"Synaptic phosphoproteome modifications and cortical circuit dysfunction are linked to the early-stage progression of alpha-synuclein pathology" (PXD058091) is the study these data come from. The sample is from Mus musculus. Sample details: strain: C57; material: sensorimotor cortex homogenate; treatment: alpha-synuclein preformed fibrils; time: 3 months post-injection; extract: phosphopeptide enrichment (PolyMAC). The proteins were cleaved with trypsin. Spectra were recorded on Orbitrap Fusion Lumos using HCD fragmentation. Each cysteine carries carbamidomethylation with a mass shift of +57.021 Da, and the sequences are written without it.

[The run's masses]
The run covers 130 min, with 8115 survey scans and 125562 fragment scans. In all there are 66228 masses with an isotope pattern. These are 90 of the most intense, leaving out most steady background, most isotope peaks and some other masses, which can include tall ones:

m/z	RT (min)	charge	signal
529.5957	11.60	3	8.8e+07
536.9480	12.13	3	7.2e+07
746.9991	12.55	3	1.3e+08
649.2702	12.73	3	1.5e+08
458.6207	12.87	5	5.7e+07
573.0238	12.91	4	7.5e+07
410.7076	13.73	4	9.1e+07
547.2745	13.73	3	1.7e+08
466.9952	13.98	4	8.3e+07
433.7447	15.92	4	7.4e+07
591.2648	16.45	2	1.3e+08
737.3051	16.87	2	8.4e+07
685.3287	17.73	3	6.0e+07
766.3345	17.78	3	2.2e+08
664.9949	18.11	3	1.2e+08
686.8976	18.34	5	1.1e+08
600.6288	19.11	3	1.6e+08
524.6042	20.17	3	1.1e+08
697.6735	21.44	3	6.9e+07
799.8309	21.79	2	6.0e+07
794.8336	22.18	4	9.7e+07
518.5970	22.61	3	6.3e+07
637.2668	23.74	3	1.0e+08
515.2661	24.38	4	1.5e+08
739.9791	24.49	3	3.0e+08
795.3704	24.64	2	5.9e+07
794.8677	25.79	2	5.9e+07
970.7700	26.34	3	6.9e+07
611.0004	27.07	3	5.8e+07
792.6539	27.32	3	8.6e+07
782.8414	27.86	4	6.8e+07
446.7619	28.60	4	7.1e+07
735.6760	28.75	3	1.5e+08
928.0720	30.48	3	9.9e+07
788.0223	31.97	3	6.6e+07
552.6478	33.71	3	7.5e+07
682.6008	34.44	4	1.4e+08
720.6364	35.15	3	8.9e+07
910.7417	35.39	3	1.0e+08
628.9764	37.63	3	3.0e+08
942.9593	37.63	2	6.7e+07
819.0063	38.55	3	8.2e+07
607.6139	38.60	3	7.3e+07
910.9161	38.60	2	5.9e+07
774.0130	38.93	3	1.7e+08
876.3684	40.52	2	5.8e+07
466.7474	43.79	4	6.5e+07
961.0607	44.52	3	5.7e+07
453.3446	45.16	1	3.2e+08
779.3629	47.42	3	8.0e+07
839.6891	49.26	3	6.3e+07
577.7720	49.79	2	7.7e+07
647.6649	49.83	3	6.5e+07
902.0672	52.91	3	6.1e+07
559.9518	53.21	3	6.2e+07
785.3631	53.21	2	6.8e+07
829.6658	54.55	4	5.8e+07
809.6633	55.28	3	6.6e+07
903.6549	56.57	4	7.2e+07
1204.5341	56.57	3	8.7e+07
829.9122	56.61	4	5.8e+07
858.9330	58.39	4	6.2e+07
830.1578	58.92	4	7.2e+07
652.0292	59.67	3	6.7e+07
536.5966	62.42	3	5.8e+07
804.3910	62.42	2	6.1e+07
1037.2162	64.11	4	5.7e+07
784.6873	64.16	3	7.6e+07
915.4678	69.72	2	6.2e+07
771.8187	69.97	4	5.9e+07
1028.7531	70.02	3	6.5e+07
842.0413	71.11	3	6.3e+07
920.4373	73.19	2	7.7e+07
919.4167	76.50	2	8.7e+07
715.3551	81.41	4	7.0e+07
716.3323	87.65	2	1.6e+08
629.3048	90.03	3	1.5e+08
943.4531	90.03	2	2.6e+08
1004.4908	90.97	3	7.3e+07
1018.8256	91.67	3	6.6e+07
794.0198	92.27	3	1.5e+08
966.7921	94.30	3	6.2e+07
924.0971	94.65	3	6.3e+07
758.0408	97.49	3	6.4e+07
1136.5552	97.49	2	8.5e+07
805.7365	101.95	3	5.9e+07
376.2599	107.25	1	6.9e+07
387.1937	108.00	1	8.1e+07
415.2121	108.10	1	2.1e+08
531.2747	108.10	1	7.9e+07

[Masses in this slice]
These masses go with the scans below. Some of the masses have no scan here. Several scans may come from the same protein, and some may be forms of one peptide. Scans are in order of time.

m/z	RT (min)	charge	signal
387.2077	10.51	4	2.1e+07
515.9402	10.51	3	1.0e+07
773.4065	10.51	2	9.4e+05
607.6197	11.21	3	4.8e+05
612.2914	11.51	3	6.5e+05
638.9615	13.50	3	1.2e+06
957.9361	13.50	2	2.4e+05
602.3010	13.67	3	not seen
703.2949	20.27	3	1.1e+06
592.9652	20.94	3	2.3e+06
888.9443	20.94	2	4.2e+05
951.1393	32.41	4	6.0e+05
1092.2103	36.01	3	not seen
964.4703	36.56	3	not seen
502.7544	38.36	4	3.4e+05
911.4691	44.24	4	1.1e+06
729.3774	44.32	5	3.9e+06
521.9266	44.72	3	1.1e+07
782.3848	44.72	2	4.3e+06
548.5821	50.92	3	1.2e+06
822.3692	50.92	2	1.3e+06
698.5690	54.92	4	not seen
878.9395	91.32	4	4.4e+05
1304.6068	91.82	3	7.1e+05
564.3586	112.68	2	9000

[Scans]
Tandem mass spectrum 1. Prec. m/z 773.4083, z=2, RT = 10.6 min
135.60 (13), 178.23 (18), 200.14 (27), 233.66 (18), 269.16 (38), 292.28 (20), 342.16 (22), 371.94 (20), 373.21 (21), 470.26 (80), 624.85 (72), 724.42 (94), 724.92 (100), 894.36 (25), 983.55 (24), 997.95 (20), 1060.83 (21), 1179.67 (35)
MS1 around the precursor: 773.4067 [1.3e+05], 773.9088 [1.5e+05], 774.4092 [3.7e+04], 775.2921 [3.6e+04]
Candidate: AKS(+79.97)PVKEGAKPPEK
Probability correct: 90%
Fragment ions:
* 200.14 = b2
* 269.16 = b3-H3PO4
* 373.21 = y3
* 470.26 = y4
* 624.85 = y12-H3PO4^2
* 724.42 = precursor-H3PO4^2
* 724.92 = precursor-H3PO4^2 13C
* 983.55 = y9
* 1179.67 = y11

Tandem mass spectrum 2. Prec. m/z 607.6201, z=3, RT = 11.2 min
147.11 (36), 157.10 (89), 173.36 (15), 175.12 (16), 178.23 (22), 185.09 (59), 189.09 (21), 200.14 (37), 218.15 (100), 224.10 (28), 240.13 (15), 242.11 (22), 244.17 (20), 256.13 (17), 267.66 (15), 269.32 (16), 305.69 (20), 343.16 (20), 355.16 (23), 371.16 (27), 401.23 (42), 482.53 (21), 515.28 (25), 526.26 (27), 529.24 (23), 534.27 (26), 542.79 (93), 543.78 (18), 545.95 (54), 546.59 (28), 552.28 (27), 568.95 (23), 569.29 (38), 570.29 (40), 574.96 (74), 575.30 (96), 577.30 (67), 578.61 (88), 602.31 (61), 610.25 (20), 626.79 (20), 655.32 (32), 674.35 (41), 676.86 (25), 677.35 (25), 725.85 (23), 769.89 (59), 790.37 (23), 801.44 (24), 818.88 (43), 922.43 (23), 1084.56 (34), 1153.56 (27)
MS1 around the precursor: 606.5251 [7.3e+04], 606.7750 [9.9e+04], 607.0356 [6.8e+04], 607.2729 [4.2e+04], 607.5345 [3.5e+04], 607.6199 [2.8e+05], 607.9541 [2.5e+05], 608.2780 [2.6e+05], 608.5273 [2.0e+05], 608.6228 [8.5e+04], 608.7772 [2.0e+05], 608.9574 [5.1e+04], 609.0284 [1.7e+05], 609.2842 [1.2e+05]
Candidate: SPGEAKS(+79.97)PGEAKSPAEAK
Probability correct: 99%
Fragment ions:
* 147.11 = y1
* 157.10 = a2
* 185.09 = b2
* 200.14 = y2-H2O
* 218.15 = y2
* 224.10 = b3-H2O
* 242.11 = b3
* 256.13 = int SPA
* 343.16 = a4
* 355.16 = int PGEA
* 371.16 = b4
* 401.23 = y8^2
* 515.28 = y5
* 534.27 = y11-NH3^2
* 542.79 = y11^2
* 552.28 = b6-H2O
* 570.29 = b6
* 574.96 = precursor-H3PO4^3
* 575.30 = precursor-H3PO4^3 13C
* 577.30 = y12-H3PO4^2
* 578.61 = y17^3
* 602.31 = y6
* 676.86 = y14-H3PO4^2
* 725.85 = y14^2
* 769.89 = y16-H3PO4^2
* 790.37 = y15^2
* 801.44 = y8
* 818.88 = y16^2
* 922.43 = b10-H3PO4
* 1084.56 = y11

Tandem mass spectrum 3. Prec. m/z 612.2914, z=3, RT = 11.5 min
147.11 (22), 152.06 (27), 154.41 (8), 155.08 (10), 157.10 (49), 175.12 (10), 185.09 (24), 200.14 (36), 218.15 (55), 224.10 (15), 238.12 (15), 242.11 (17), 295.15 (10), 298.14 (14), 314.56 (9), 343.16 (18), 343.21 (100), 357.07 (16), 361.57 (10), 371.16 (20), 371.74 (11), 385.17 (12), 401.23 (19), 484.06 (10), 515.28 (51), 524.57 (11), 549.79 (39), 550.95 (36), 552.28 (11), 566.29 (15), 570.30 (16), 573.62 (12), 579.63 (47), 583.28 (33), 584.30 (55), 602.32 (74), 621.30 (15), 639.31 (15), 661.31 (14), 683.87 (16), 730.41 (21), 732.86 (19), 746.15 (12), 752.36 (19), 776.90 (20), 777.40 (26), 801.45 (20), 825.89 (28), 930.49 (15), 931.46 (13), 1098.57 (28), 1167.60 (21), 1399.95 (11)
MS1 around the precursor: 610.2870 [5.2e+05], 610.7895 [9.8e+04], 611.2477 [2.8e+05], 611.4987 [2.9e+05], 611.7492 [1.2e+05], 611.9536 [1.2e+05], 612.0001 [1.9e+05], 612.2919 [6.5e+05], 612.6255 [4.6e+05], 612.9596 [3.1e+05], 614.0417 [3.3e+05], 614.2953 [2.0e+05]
Candidate: SPGEAKS(+79.97)PAEAKSPAEAK
Probability correct: 99%
Fragment ions:
* 147.11 = y1
* 155.08 = int PG
* 157.10 = a2
* 185.09 = b2
* 200.14 = y2-H2O
* 218.15 = y2
* 224.10 = b3-H2O
* 242.11 = b3
* 298.14 = int PAE
* 343.16 = a4
* 371.16 = b4
* 385.17 = int SPAE
* 401.23 = y8^2
* 515.28 = y5
* 549.79 = y11^2
* 552.28 = b6-H2O
* 570.30 = b6
* 579.63 = precursor-H3PO4^3
* 583.28 = y17^3
* 584.30 = y6-H2O
* 602.32 = y6
* 639.31 = b7-H3PO4
* 683.87 = y14-H3PO4^2
* 730.41 = y7
* 732.86 = y14^2
* 776.90 = y16-H3PO4^2
* 777.40 = y16-H3PO4^2 13C
* 801.45 = y8
* 825.89 = y16^2
* 930.49 = y9
* 1098.57 = y11
* 1167.60 = y12-H3PO4

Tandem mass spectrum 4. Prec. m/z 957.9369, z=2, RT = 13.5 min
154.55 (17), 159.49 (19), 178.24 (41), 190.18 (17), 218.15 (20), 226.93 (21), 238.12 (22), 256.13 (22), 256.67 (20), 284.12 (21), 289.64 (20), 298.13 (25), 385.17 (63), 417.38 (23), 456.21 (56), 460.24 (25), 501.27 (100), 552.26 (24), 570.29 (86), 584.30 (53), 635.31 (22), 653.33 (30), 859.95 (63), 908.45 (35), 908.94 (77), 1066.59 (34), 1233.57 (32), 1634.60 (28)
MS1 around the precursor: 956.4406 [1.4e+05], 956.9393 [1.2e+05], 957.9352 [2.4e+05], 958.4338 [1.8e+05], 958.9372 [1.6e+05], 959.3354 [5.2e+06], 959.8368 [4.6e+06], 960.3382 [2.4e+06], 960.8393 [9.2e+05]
Candidate: SPAEAKS(+79.97)PATVKS(+79.97)PGEAK
Probability correct: 90%
Fragment ions:
* 218.15 = y2
* 238.12 = b3-H2O
* 256.13 = b3
* 284.12 = int PGE
* 385.17 = b4
* 456.21 = b5
* 501.27 = y5
* 570.29 = y6-H3PO4
* 584.30 = b6
* 653.33 = b7-H3PO4
* 908.94 = precursor-H3PO4^2
* 1066.59 = y11-H3PO4

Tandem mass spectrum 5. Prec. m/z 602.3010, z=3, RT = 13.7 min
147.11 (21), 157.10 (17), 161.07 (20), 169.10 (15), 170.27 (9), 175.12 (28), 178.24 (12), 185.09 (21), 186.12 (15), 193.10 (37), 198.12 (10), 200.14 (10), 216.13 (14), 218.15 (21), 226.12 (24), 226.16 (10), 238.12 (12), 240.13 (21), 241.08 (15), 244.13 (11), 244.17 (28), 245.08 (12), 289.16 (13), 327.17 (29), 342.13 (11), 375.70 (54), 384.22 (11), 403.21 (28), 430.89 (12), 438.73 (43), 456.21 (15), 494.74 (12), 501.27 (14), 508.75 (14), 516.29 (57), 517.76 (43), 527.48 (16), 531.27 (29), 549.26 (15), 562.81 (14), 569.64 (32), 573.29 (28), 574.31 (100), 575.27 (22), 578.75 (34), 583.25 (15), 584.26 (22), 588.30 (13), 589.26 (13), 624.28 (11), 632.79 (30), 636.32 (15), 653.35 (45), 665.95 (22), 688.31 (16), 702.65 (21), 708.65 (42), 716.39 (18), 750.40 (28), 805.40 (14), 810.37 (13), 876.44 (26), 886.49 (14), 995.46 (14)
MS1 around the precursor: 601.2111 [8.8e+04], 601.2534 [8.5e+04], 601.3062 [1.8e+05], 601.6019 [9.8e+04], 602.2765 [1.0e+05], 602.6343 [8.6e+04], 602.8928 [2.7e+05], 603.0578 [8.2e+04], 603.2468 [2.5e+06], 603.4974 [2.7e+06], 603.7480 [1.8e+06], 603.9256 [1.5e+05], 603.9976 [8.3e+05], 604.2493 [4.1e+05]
Candidate: SPAEAKS(+79.97)PAAVKSPGEAK
Probability correct: 85%
Runners-up: S(+79.97)PAEAKSPAAVKSPGEAK - 5%
Fragment ions (best match):
* 147.11 = y1
* 157.10 = a2
* 185.09 = b2
* 200.14 = y2-H2O
* 218.15 = y2
* 238.12 = b3-H2O
* 456.21 = b5
* 501.27 = y5
* 569.64 = precursor-H3PO4^3
* 573.29 = y17^3
* 588.30 = y6
* 716.39 = y7
* 886.49 = y9

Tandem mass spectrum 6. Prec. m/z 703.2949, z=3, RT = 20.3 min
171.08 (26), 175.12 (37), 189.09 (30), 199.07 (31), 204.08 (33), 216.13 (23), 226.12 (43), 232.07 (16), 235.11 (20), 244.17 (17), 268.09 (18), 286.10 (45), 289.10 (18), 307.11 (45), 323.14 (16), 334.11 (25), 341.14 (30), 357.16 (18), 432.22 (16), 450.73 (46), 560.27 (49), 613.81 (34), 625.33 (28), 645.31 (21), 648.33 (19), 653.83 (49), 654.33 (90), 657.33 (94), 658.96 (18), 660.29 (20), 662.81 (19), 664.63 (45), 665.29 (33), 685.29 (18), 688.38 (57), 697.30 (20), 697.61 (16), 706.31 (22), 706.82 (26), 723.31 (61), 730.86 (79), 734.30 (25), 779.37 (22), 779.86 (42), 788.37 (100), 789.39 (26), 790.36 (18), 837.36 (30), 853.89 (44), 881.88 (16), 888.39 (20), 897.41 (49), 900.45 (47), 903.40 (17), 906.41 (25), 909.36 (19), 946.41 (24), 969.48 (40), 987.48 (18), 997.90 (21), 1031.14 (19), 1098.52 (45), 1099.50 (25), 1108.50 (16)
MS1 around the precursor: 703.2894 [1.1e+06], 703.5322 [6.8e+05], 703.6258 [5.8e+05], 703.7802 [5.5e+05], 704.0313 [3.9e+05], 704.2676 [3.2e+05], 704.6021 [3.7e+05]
Candidate: ESSMDFSKES(+79.97)PDKQQER
Probability correct: 99%
Fragment ions:
* 175.12 = y1
* 189.09 = a2
* 199.07 = b2-H2O
* 216.13 = int SK
* 235.11 = int FS
* 286.10 = b3-H2O
* 334.11 = int SMD
* 432.22 = y3
* 450.73 = y7^2
* 560.27 = y4
* 613.81 = y10-H3PO4^2
* 657.33 = y11-H3PO4^2
* 662.81 = y10^2
* 688.38 = y5
* 697.30 = precursor-H2O^3
* 697.61 = precursor-NH3^3
* 706.31 = y11^2
* 706.82 = y11^2 13C
* 730.86 = y12-H3PO4^2
* 779.86 = y12^2
* 788.37 = y13-H3PO4^2
* 837.36 = y13^2
* 853.89 = y14-H3PO4^2
* 897.41 = y15-H3PO4^2
* 900.45 = y7
* 946.41 = y15^2
* 969.48 = y8-H3PO4
* 1098.52 = y9-H3PO4

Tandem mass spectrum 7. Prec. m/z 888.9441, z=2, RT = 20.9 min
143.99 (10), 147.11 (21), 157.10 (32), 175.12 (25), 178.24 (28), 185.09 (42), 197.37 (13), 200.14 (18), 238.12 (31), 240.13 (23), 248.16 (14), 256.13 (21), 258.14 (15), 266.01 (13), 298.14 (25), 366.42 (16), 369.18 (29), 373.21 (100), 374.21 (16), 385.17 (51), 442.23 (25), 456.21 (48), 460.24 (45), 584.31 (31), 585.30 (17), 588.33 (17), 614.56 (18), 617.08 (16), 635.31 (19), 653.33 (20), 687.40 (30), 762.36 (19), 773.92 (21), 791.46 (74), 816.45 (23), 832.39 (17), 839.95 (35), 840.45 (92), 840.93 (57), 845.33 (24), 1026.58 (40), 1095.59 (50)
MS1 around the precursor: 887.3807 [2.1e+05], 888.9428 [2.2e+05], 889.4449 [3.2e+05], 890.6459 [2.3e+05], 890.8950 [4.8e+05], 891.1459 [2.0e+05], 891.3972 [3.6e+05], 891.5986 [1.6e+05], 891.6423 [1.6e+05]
Candidate: SPAEAKS(+79.97)PIEVKSPEK
Probability correct: 99%
Fragment ions:
* 147.11 = y1
* 157.10 = a2
* 185.09 = b2
* 200.14 = int AK
* 238.12 = b3-H2O
* 256.13 = b3
* 298.14 = int PAE
* 369.18 = int PAEA
* 373.21 = y3
* 385.17 = b4
* 442.23 = y4-H2O
* 456.21 = b5
* 460.24 = y4
* 584.31 = b6
* 588.33 = y5
* 687.40 = y6
* 816.45 = y7
* 839.95 = precursor-H3PO4^2
* 1026.58 = y9
* 1095.59 = y10-H3PO4

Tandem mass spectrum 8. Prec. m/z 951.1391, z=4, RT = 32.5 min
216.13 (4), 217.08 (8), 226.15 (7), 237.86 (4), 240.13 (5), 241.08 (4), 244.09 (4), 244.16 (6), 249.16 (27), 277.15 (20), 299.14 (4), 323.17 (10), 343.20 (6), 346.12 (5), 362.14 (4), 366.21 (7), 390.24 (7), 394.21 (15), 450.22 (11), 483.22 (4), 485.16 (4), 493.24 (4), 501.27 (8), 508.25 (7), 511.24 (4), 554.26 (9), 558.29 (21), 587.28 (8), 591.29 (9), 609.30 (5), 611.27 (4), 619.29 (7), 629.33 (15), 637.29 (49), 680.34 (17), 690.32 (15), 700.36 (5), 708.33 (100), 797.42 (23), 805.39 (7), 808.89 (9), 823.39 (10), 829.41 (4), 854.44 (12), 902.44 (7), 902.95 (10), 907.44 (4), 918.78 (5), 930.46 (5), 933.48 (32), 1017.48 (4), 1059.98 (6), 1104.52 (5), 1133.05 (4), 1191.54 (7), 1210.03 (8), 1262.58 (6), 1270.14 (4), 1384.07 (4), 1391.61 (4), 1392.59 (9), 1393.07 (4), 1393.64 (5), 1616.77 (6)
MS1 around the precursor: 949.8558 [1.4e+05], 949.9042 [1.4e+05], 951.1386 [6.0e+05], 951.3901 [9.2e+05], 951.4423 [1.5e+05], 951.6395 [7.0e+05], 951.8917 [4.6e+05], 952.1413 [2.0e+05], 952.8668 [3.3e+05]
Candidate: IYYS(+79.97)EETSSDQGNEDEEEPKEASSSTELHSSEK
Probability correct: 20%
Runners-up: IYYSEETS(+79.97)SDQGNEDEEEPKEASSSTELHSSEK - 20%; IYYSEETSS(+79.97)DQGNEDEEEPKEASSSTELHSSEK - 20%; IYY(+79.97)SEETSSDQGNEDEEEPKEASSSTELHSSEK - 15%
Fragment ions (best match):
* 249.16 = a2
* 277.15 = b2
* 450.22 = y4
* 587.28 = y5
* 700.36 = y6
* 808.89 = y15^2
* 829.41 = y7
* 930.46 = y8
* 1017.48 = y9
* 1059.98 = y19^2
* 1104.52 = y10
* 1191.54 = y11
* 1210.03 = y22^2
* 1262.58 = y12
* 1391.61 = y13
* 1616.77 = y15

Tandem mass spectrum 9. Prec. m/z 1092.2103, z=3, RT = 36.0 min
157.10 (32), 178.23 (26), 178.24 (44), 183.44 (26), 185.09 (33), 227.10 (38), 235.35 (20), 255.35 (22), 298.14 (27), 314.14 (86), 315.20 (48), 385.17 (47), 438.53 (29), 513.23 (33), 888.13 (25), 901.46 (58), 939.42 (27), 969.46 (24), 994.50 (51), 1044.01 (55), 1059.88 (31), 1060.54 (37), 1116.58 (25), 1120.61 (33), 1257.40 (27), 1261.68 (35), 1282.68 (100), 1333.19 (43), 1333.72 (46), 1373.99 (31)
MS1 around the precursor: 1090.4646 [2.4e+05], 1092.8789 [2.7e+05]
Candidate: SPEAQTPVQEEAKHPTDIRPPEQVKS(+79.97)PAK
Probability correct: 45%
Runners-up: SPEAQT(+79.97)PVQEEAKHPTDIRPPEQVKSPAK - 10%; SPEAQTPVQEEAKHPT(+79.97)DIRPPEQVKSPAK - 5%
Fragment ions (best match):
* 157.10 = a2
* 185.09 = b2
* 298.14 = int PEA
* 314.14 = b3
* 315.20 = y3
* 385.17 = b4
* 513.23 = b5
* 1333.19 = b24^2

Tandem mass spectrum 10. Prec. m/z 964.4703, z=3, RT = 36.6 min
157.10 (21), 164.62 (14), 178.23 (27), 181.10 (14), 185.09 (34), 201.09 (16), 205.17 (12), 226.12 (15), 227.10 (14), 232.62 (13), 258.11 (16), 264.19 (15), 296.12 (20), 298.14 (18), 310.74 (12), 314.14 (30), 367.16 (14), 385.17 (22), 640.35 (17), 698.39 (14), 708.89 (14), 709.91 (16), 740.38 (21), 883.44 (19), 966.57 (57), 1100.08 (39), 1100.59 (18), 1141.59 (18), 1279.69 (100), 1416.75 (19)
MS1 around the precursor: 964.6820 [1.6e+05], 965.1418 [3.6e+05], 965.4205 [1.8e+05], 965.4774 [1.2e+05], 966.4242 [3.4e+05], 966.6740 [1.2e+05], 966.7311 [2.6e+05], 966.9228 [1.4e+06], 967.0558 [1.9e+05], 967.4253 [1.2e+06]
Candidate: SPEAQT(+79.97)PVQEEAKHPTDIRPPEQVK
Probability correct: 90%
Fragment ions:
* 157.10 = a2
* 185.09 = b2
* 201.09 = int EA
* 227.10 = int PE
* 258.11 = int QE
* 296.12 = b3-H2O
* 298.14 = int PEA
* 314.14 = b3
* 367.16 = b4-H2O
* 385.17 = b4
* 640.35 = y11^2
* 708.89 = y12^2
* 966.57 = y8
* 1279.69 = y11
* 1416.75 = y12

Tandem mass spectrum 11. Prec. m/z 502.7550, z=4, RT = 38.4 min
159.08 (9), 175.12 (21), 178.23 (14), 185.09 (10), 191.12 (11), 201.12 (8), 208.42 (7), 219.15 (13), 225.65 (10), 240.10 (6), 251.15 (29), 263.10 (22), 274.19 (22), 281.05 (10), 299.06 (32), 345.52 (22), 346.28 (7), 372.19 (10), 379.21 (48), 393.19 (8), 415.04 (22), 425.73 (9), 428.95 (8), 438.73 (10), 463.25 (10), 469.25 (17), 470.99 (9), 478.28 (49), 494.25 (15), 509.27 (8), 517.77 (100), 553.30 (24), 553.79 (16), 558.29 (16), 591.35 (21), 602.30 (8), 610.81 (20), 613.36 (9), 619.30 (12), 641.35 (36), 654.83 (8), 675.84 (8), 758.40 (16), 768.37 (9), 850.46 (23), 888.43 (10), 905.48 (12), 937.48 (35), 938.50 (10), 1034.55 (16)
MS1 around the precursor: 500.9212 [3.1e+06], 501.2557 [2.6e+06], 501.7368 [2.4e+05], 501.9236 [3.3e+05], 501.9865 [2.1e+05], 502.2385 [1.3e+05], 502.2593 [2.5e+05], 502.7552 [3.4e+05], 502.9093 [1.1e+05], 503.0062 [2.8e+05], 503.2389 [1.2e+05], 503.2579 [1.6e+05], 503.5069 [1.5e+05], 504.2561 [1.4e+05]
Candidate: LHQVYFDAPSCVKGGTTK
Probability correct: 99%
Fragment ions:
* 159.08 = int GT
* 185.09 = int PS
* 251.15 = b2
* 263.10 = int FD
* 345.52 = y10^3
* 379.21 = b3
* 425.73 = y8^2
* 463.25 = y5
* 469.25 = y9^2
* 478.28 = b4
* 517.77 = y10^2
* 553.30 = y11^2
* 591.35 = y6
* 610.81 = y12^2
* 613.36 = a5
* 641.35 = b5
* 850.46 = y8
* 937.48 = y9
* 1034.55 = y10

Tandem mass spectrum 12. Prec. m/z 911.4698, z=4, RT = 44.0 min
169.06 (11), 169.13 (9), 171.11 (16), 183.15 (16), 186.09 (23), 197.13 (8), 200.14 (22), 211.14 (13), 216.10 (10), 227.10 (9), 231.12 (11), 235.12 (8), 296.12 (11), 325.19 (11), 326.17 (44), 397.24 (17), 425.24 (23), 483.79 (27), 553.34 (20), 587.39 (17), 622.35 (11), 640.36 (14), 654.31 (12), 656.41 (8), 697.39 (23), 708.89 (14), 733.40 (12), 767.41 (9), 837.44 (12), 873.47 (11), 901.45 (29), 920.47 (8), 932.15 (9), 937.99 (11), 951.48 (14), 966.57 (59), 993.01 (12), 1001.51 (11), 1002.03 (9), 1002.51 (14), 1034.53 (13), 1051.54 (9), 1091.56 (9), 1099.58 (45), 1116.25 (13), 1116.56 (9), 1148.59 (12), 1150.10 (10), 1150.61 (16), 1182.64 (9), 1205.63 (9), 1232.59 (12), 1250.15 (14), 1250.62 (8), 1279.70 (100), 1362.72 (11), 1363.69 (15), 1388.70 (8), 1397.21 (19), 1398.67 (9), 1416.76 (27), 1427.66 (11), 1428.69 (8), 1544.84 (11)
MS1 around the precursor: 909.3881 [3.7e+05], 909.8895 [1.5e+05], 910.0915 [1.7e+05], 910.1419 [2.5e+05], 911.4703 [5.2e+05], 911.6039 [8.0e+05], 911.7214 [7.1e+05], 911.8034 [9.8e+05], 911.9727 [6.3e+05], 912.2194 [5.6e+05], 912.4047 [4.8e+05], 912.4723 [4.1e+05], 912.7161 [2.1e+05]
Relative to scan 10, the neutral mass is about 751.46 Da heavier. Shared peaks include scan 10's y8, y11, y11^2, y12 and y12^2.
Candidate: AKPLDVKS(+79.97)PEAQTPVQEEAKHPTDIRPPEQVK
Probability correct: 85%
Fragment ions:
* 183.15 = int PL-CO
* 197.13 = b4-NH3^2
* 200.14 = b2
* 211.14 = int PL
* 227.10 = int PE
* 235.12 = int HP
* 325.19 = int PVQ
* 326.17 = int PLD
* 425.24 = int PLDV
* 483.79 = y8^2
* 553.34 = int PLDVK
* 640.36 = y11^2
* 654.31 = int PVQEEA
* 697.39 = y6
* 708.89 = y12^2
* 733.40 = y19^3
* 901.45 = b8-H2O
* 966.57 = y8
* 993.01 = y17-NH3^2
* 1001.51 = y17^2
* 1099.58 = y19^2
* 1116.25 = y29^3
* 1148.59 = y30^3
* 1150.10 = y20^2
* 1150.61 = y20^2 13C
* 1182.64 = y10
* 1205.63 = y21-NH3^2
* 1279.70 = y11
* 1362.72 = y24^2
* 1397.21 = y25-H3PO4^2
* 1416.76 = y12
* 1428.69 = b13-NH3
* 1544.84 = y13

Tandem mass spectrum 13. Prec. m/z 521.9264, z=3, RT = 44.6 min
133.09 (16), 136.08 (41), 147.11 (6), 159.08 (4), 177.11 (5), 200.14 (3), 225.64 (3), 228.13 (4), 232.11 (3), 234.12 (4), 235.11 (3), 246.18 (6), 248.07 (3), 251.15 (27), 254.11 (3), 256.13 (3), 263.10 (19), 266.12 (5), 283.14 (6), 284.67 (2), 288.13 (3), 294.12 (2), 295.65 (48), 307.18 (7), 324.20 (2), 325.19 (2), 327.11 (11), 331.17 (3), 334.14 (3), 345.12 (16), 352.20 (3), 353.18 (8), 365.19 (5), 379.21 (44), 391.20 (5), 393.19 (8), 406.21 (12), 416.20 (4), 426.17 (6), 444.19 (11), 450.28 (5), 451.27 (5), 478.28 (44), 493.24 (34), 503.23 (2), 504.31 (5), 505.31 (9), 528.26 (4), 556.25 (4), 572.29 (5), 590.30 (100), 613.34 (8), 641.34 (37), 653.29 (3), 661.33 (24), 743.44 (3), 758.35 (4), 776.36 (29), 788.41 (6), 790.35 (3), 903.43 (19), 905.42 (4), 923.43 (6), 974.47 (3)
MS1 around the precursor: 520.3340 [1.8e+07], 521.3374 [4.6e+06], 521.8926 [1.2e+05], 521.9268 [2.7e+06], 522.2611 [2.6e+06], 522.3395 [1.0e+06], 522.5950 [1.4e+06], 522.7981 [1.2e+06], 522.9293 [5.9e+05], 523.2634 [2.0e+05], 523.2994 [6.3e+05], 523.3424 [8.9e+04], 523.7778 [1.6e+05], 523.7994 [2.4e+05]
Against scan 11, this peptide measures about 444.23 Da lighter. Shared peaks include that scan's b2, b3, b4 and b5. Moved by the same mass, divided by the ion's charge: scan 11's y9 to 493.24 (y4 here), y10 to 590.30 (y5 here), y10^2 to 295.65 (y5^2 here), y11^2 to 331.17 (y6^2 here).
Candidate: LHQVYFDAPSCVK
Probability correct: 99%
Fragment ions:
* 136.08 = Y immonium
* 147.11 = y1
* 200.14 = int QV-CO
* 228.13 = int QV
* 235.11 = int FD-CO
* 246.18 = y2
* 248.07 = int SC
* 251.15 = b2
* 256.13 = int APS
* 263.10 = int FD
* 266.12 = int HQ
* 295.65 = y5^2
* 327.11 = int PSC-H2O
* 331.17 = y6^2
* 334.14 = int FDA
* 345.12 = int PSC
* 365.19 = int HQV
* 379.21 = b3
* 391.20 = int QVY
* 406.21 = y3
* 426.17 = int YFD
* 444.19 = int PSCV
* 450.28 = a4
* 478.28 = b4
* 493.24 = y4
* 528.26 = int HQVY
* 572.29 = y5-H2O
* 590.30 = y5
* 613.34 = a5
* 641.34 = b5
* 661.33 = y6
* 758.35 = y7-H2O
* 776.36 = y7
* 788.41 = b6
* 903.43 = b7
* 905.42 = y8-H2O
* 923.43 = y8
* 974.47 = b8

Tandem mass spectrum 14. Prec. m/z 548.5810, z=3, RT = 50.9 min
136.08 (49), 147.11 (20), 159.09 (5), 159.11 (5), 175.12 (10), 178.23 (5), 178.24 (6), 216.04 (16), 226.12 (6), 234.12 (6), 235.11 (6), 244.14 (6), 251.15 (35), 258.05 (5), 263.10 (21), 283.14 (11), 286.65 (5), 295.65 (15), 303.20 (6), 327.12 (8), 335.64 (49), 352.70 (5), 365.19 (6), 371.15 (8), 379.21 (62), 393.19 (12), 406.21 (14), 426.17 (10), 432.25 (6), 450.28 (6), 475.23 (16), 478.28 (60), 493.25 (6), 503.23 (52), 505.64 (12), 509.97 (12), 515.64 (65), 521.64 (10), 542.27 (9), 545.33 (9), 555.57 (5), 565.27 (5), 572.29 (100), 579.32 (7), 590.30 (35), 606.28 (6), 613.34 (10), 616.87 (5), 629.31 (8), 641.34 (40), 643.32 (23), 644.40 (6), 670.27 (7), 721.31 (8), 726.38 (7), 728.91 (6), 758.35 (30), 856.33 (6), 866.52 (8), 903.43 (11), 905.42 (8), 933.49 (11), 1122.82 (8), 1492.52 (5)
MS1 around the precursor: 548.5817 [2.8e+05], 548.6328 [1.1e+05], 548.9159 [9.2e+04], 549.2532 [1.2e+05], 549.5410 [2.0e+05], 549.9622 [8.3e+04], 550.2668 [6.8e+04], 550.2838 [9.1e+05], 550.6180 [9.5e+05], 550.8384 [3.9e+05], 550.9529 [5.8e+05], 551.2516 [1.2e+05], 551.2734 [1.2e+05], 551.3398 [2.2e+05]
Against scan 13, this peptide measures about 79.96 Da heavier. Recurring here: scan 13's b2, b3, b4, b5, b7, y1 and y3. Shifted by that mass, divided by the ion's charge: scan 13's y5 to 670.27, y5^2 to 335.64, y6^2 to 371.15, y7 to 856.33.
Candidate: LHQVYFDAPS(+79.97)CVK
Probability correct: 99%
Fragment ions:
* 136.08 = Y immonium
* 147.11 = y1
* 235.11 = int FD-CO
* 251.15 = b2
* 263.10 = int FD
* 286.65 = y5-H3PO4^2
* 335.64 = y5^2
* 365.19 = int HQV
* 371.15 = y6^2
* 379.21 = b3
* 406.21 = y3
* 426.17 = int YFD
* 450.28 = a4
* 475.23 = y4-H3PO4
* 478.28 = b4
* 572.29 = y5-H3PO4
* 641.34 = b5
* 643.32 = y6-H3PO4
* 670.27 = y5
* 758.35 = y7-H3PO4
* 856.33 = y7
* 903.43 = b7
* 905.42 = y8-H3PO4

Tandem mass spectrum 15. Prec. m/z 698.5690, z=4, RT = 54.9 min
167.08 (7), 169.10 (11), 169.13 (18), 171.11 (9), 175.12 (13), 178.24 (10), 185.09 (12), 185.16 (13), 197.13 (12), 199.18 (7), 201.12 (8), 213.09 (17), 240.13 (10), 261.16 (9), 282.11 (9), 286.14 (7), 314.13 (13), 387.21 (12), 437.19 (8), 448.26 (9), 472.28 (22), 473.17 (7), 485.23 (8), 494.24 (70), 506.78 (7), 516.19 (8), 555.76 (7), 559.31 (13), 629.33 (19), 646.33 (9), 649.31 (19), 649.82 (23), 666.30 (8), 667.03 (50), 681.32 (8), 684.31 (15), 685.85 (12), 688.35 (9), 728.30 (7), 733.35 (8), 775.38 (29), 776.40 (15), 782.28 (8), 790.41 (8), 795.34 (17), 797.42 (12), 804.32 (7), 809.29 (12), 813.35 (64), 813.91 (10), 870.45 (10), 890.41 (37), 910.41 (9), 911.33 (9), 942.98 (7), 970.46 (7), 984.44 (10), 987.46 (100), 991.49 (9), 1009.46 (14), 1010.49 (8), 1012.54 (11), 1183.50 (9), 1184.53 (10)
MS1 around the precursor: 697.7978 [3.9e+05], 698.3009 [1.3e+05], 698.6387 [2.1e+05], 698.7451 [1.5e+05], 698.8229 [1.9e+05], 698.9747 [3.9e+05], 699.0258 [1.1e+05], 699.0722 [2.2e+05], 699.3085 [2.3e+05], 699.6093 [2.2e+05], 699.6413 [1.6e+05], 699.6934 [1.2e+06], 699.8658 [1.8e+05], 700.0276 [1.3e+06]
Candidate: GHAGNPCDPTDEGIFISKVS(+79.97)PTGAAGR
Probability correct: 85%
Fragment ions:
* 175.12 = y1
* 437.19 = b5
* 506.78 = y11-H3PO4^2
* 555.76 = y11^2
* 629.33 = y7
* 684.31 = y26^4
* 685.85 = y13^2
* 797.42 = y9-H3PO4
* 809.29 = b8
* 942.98 = y19-H3PO4^2
* 1012.54 = y11-H3PO4

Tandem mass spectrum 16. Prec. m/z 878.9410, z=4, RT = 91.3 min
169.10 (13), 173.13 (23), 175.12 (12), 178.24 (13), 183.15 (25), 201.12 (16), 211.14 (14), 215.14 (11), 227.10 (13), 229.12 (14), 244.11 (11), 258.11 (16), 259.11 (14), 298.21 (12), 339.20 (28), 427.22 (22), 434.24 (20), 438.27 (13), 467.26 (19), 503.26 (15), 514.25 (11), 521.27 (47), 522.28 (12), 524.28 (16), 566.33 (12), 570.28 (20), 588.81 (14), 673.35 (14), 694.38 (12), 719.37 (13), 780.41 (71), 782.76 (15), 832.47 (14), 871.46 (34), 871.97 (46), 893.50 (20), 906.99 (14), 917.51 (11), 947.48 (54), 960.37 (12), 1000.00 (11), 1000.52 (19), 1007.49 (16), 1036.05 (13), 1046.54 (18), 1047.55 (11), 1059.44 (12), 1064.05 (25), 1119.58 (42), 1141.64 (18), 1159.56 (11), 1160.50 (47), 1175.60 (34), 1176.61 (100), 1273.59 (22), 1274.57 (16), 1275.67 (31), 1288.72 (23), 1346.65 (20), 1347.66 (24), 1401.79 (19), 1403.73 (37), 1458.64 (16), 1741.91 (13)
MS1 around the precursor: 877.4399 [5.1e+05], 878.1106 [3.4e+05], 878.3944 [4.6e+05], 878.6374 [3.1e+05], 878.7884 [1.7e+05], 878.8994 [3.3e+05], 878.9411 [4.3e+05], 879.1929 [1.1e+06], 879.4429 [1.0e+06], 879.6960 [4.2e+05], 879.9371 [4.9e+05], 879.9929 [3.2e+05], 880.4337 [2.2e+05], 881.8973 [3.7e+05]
Candidate: VS(+79.97)PPASPTLDVELGAGEAPLQGAVGPELPLGGSHGR
Probability correct: 80%
Runners-up: VSPPAS(+79.97)PTLDVELGAGEAPLQGAVGPELPLGGSHGR - 20%
Fragment ions (best match):
* 169.10 = b2-H3PO4
* 175.12 = y1
* 183.15 = int PL-CO
* 201.12 = int LD-CO
* 211.14 = int PL
* 215.14 = int TL
* 227.10 = int PE
* 229.12 = int LD
* 258.11 = int AGE
* 339.20 = int PLQ
* 427.22 = int PTLD
* 434.24 = b5-H3PO4
* 467.26 = int PLQGA
* 503.26 = y10-NH3^2
* 521.27 = b6-H3PO4
* 566.33 = int PLQGAV
* 570.28 = y6
* 588.81 = y12^2
* 719.37 = b8-H3PO4
* 780.41 = y8
* 832.47 = b9-H3PO4
* 871.46 = y18^2
* 871.97 = y18^2 13C
* 893.50 = y9
* 906.99 = y19^2
* 947.48 = b10-H3PO4
* 1046.54 = b11-H3PO4
* 1064.05 = y23^2
* 1119.58 = y11
* 1175.60 = b12-H3PO4
* 1176.61 = y12
* 1273.59 = b12
* 1275.67 = y13
* 1403.73 = y15
* 1741.91 = y18

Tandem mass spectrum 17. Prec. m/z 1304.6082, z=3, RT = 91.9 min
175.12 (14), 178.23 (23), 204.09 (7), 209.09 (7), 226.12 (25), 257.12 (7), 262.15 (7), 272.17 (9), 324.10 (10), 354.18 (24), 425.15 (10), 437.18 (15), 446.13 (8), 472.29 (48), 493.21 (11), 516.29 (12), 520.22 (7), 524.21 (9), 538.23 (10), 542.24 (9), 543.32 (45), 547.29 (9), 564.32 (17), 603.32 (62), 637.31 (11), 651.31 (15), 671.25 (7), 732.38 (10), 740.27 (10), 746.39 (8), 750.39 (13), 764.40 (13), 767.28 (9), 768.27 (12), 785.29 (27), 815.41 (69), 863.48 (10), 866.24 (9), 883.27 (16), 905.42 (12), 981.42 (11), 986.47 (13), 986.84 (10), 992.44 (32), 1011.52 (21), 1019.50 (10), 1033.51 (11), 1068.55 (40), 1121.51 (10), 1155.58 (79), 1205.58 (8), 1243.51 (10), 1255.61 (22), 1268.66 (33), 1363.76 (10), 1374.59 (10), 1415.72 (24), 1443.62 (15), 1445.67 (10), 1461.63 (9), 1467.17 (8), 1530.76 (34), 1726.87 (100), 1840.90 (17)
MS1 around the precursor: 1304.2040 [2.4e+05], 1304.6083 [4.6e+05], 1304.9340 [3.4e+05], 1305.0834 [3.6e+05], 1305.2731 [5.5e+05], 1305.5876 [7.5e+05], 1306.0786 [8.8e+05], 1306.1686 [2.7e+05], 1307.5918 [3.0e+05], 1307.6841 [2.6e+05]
Candidate: VLTCYLLPQQPLPSLEDAGQQSS(+79.97)PSESCSDAPLSR at M+1
Probability correct: 70%
Runners-up: VLTCYLLPQQPLPSLEDAGQQS(+79.97)SPSESCSDAPLSR at M+1 - 10%; VLTCYLLPQQPLPSLEDAGQQSSPS(+79.97)ESCSDAPLSR at M+1 - 10%
Fragment ions (best match):
* 175.12 = y1
* 257.12 = int AGQ
* 262.15 = y2
* 272.17 = y5^2
* 354.18 = int PQQ
* 425.15 = int TCY
* 437.18 = int CYL
* 472.29 = y4
* 543.32 = y5
* 564.32 = int PQQPL
* 637.31 = b5
* 732.38 = b6-H2O
* 750.39 = b6
* 863.48 = b7
* 905.42 = y8
* 992.44 = y9
* 1121.51 = y10
* 1374.59 = y13-H3PO4
* 1461.63 = y14-H3PO4

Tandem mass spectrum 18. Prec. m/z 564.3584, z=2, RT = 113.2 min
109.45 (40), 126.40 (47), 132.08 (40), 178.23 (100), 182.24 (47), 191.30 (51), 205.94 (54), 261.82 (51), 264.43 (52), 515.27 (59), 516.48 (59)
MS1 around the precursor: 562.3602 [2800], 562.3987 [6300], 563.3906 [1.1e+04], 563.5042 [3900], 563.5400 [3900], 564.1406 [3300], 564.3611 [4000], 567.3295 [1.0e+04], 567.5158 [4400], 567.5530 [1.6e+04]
Candidate: NLRMKPKLK
Probability correct: 60%
Fragment ions:
* 515.27 = b4

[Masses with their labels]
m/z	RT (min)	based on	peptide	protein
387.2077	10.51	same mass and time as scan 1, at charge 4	AKS(+79.97)PVKEGAKPPEK	Nefh
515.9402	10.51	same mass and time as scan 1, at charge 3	AKS(+79.97)PVKEGAKPPEK	Nefh
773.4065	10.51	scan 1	AKS(+79.97)PVKEGAKPPEK	Nefh
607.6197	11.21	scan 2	SPGEAKS(+79.97)PGEAKSPAEAK	Nefh
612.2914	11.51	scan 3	SPGEAKS(+79.97)PAEAKSPAEAK	Nefh
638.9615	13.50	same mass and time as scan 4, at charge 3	SPAEAKS(+79.97)PATVKS(+79.97)PGEAK	Nefh
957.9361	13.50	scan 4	SPAEAKS(+79.97)PATVKS(+79.97)PGEAK	Nefh
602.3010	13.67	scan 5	SPAEAKS(+79.97)PAAVKSPGEAK (site uncertain)	Nefh
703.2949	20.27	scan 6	ESSMDFSKES(+79.97)PDKQQER	Myo9a
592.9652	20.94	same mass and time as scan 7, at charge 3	SPAEAKS(+79.97)PIEVKSPEK	Nefh
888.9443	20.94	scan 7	SPAEAKS(+79.97)PIEVKSPEK	Nefh
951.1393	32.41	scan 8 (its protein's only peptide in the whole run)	IYYS(+79.97)EETSSDQGNEDEEEPKEASSSTELHSSEK (only a guess)	Plcg1, if the peptide is right (rests on one peptide)
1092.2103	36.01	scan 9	SPEAQTPVQEEAKHPTDIRPPEQVKS(+79.97)PAK (only a guess)	Nefh, if the peptide is right
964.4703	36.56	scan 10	SPEAQT(+79.97)PVQEEAKHPTDIRPPEQVK	Nefh
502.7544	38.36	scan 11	LHQVYFDAPSCVKGGTTK	Syp
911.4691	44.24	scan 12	AKPLDVKS(+79.97)PEAQTPVQEEAKHPTDIRPPEQVK	Nefh
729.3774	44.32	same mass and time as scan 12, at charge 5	AKPLDVKS(+79.97)PEAQTPVQEEAKHPTDIRPPEQVK	Nefh
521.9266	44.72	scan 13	LHQVYFDAPSCVK	Syp
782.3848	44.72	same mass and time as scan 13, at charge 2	LHQVYFDAPSCVK	Syp
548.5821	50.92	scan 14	LHQVYFDAPS(+79.97)CVK	Syp
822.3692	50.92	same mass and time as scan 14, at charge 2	LHQVYFDAPS(+79.97)CVK	Syp
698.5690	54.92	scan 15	GHAGNPCDPTDEGIFISKVS(+79.97)PTGAAGR	Scrib
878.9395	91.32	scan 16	VS(+79.97)PPASPTLDVELGAGEAPLQGAVGPELPLGGSHGR (site uncertain)	Sh3rf1
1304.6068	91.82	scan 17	VLTCYLLPQQPLPSLEDAGQQSS(+79.97)PSESCSDAPLSR at M+1 (site uncertain)	Scrib
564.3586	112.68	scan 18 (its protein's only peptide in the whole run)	NLRMKPKLK (uncertain)	Il5ra, if the peptide is right (rests on one peptide)

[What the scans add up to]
- Scans 1, 2, 3, 4, 5, 7, 10 and 12: 8 peptides of Neurofilament heavy polypeptide (Nefh, P19246). These scans cover residues 523-540, 631-648, 727-772 and 813-858 of its 1090 residues. Scan 9 may belong here too.
- Scans 11, 13 and 14: 2 peptides of Synaptophysin (Syp, Q62277). These scans cover residues 77-94 of its 314 residues.
- Scans 15 and 17: 2 peptides of Protein scribble homolog (Scrib, Q80U72). These scans cover residues 410-444 and 1107-1133 of its 1665 residues.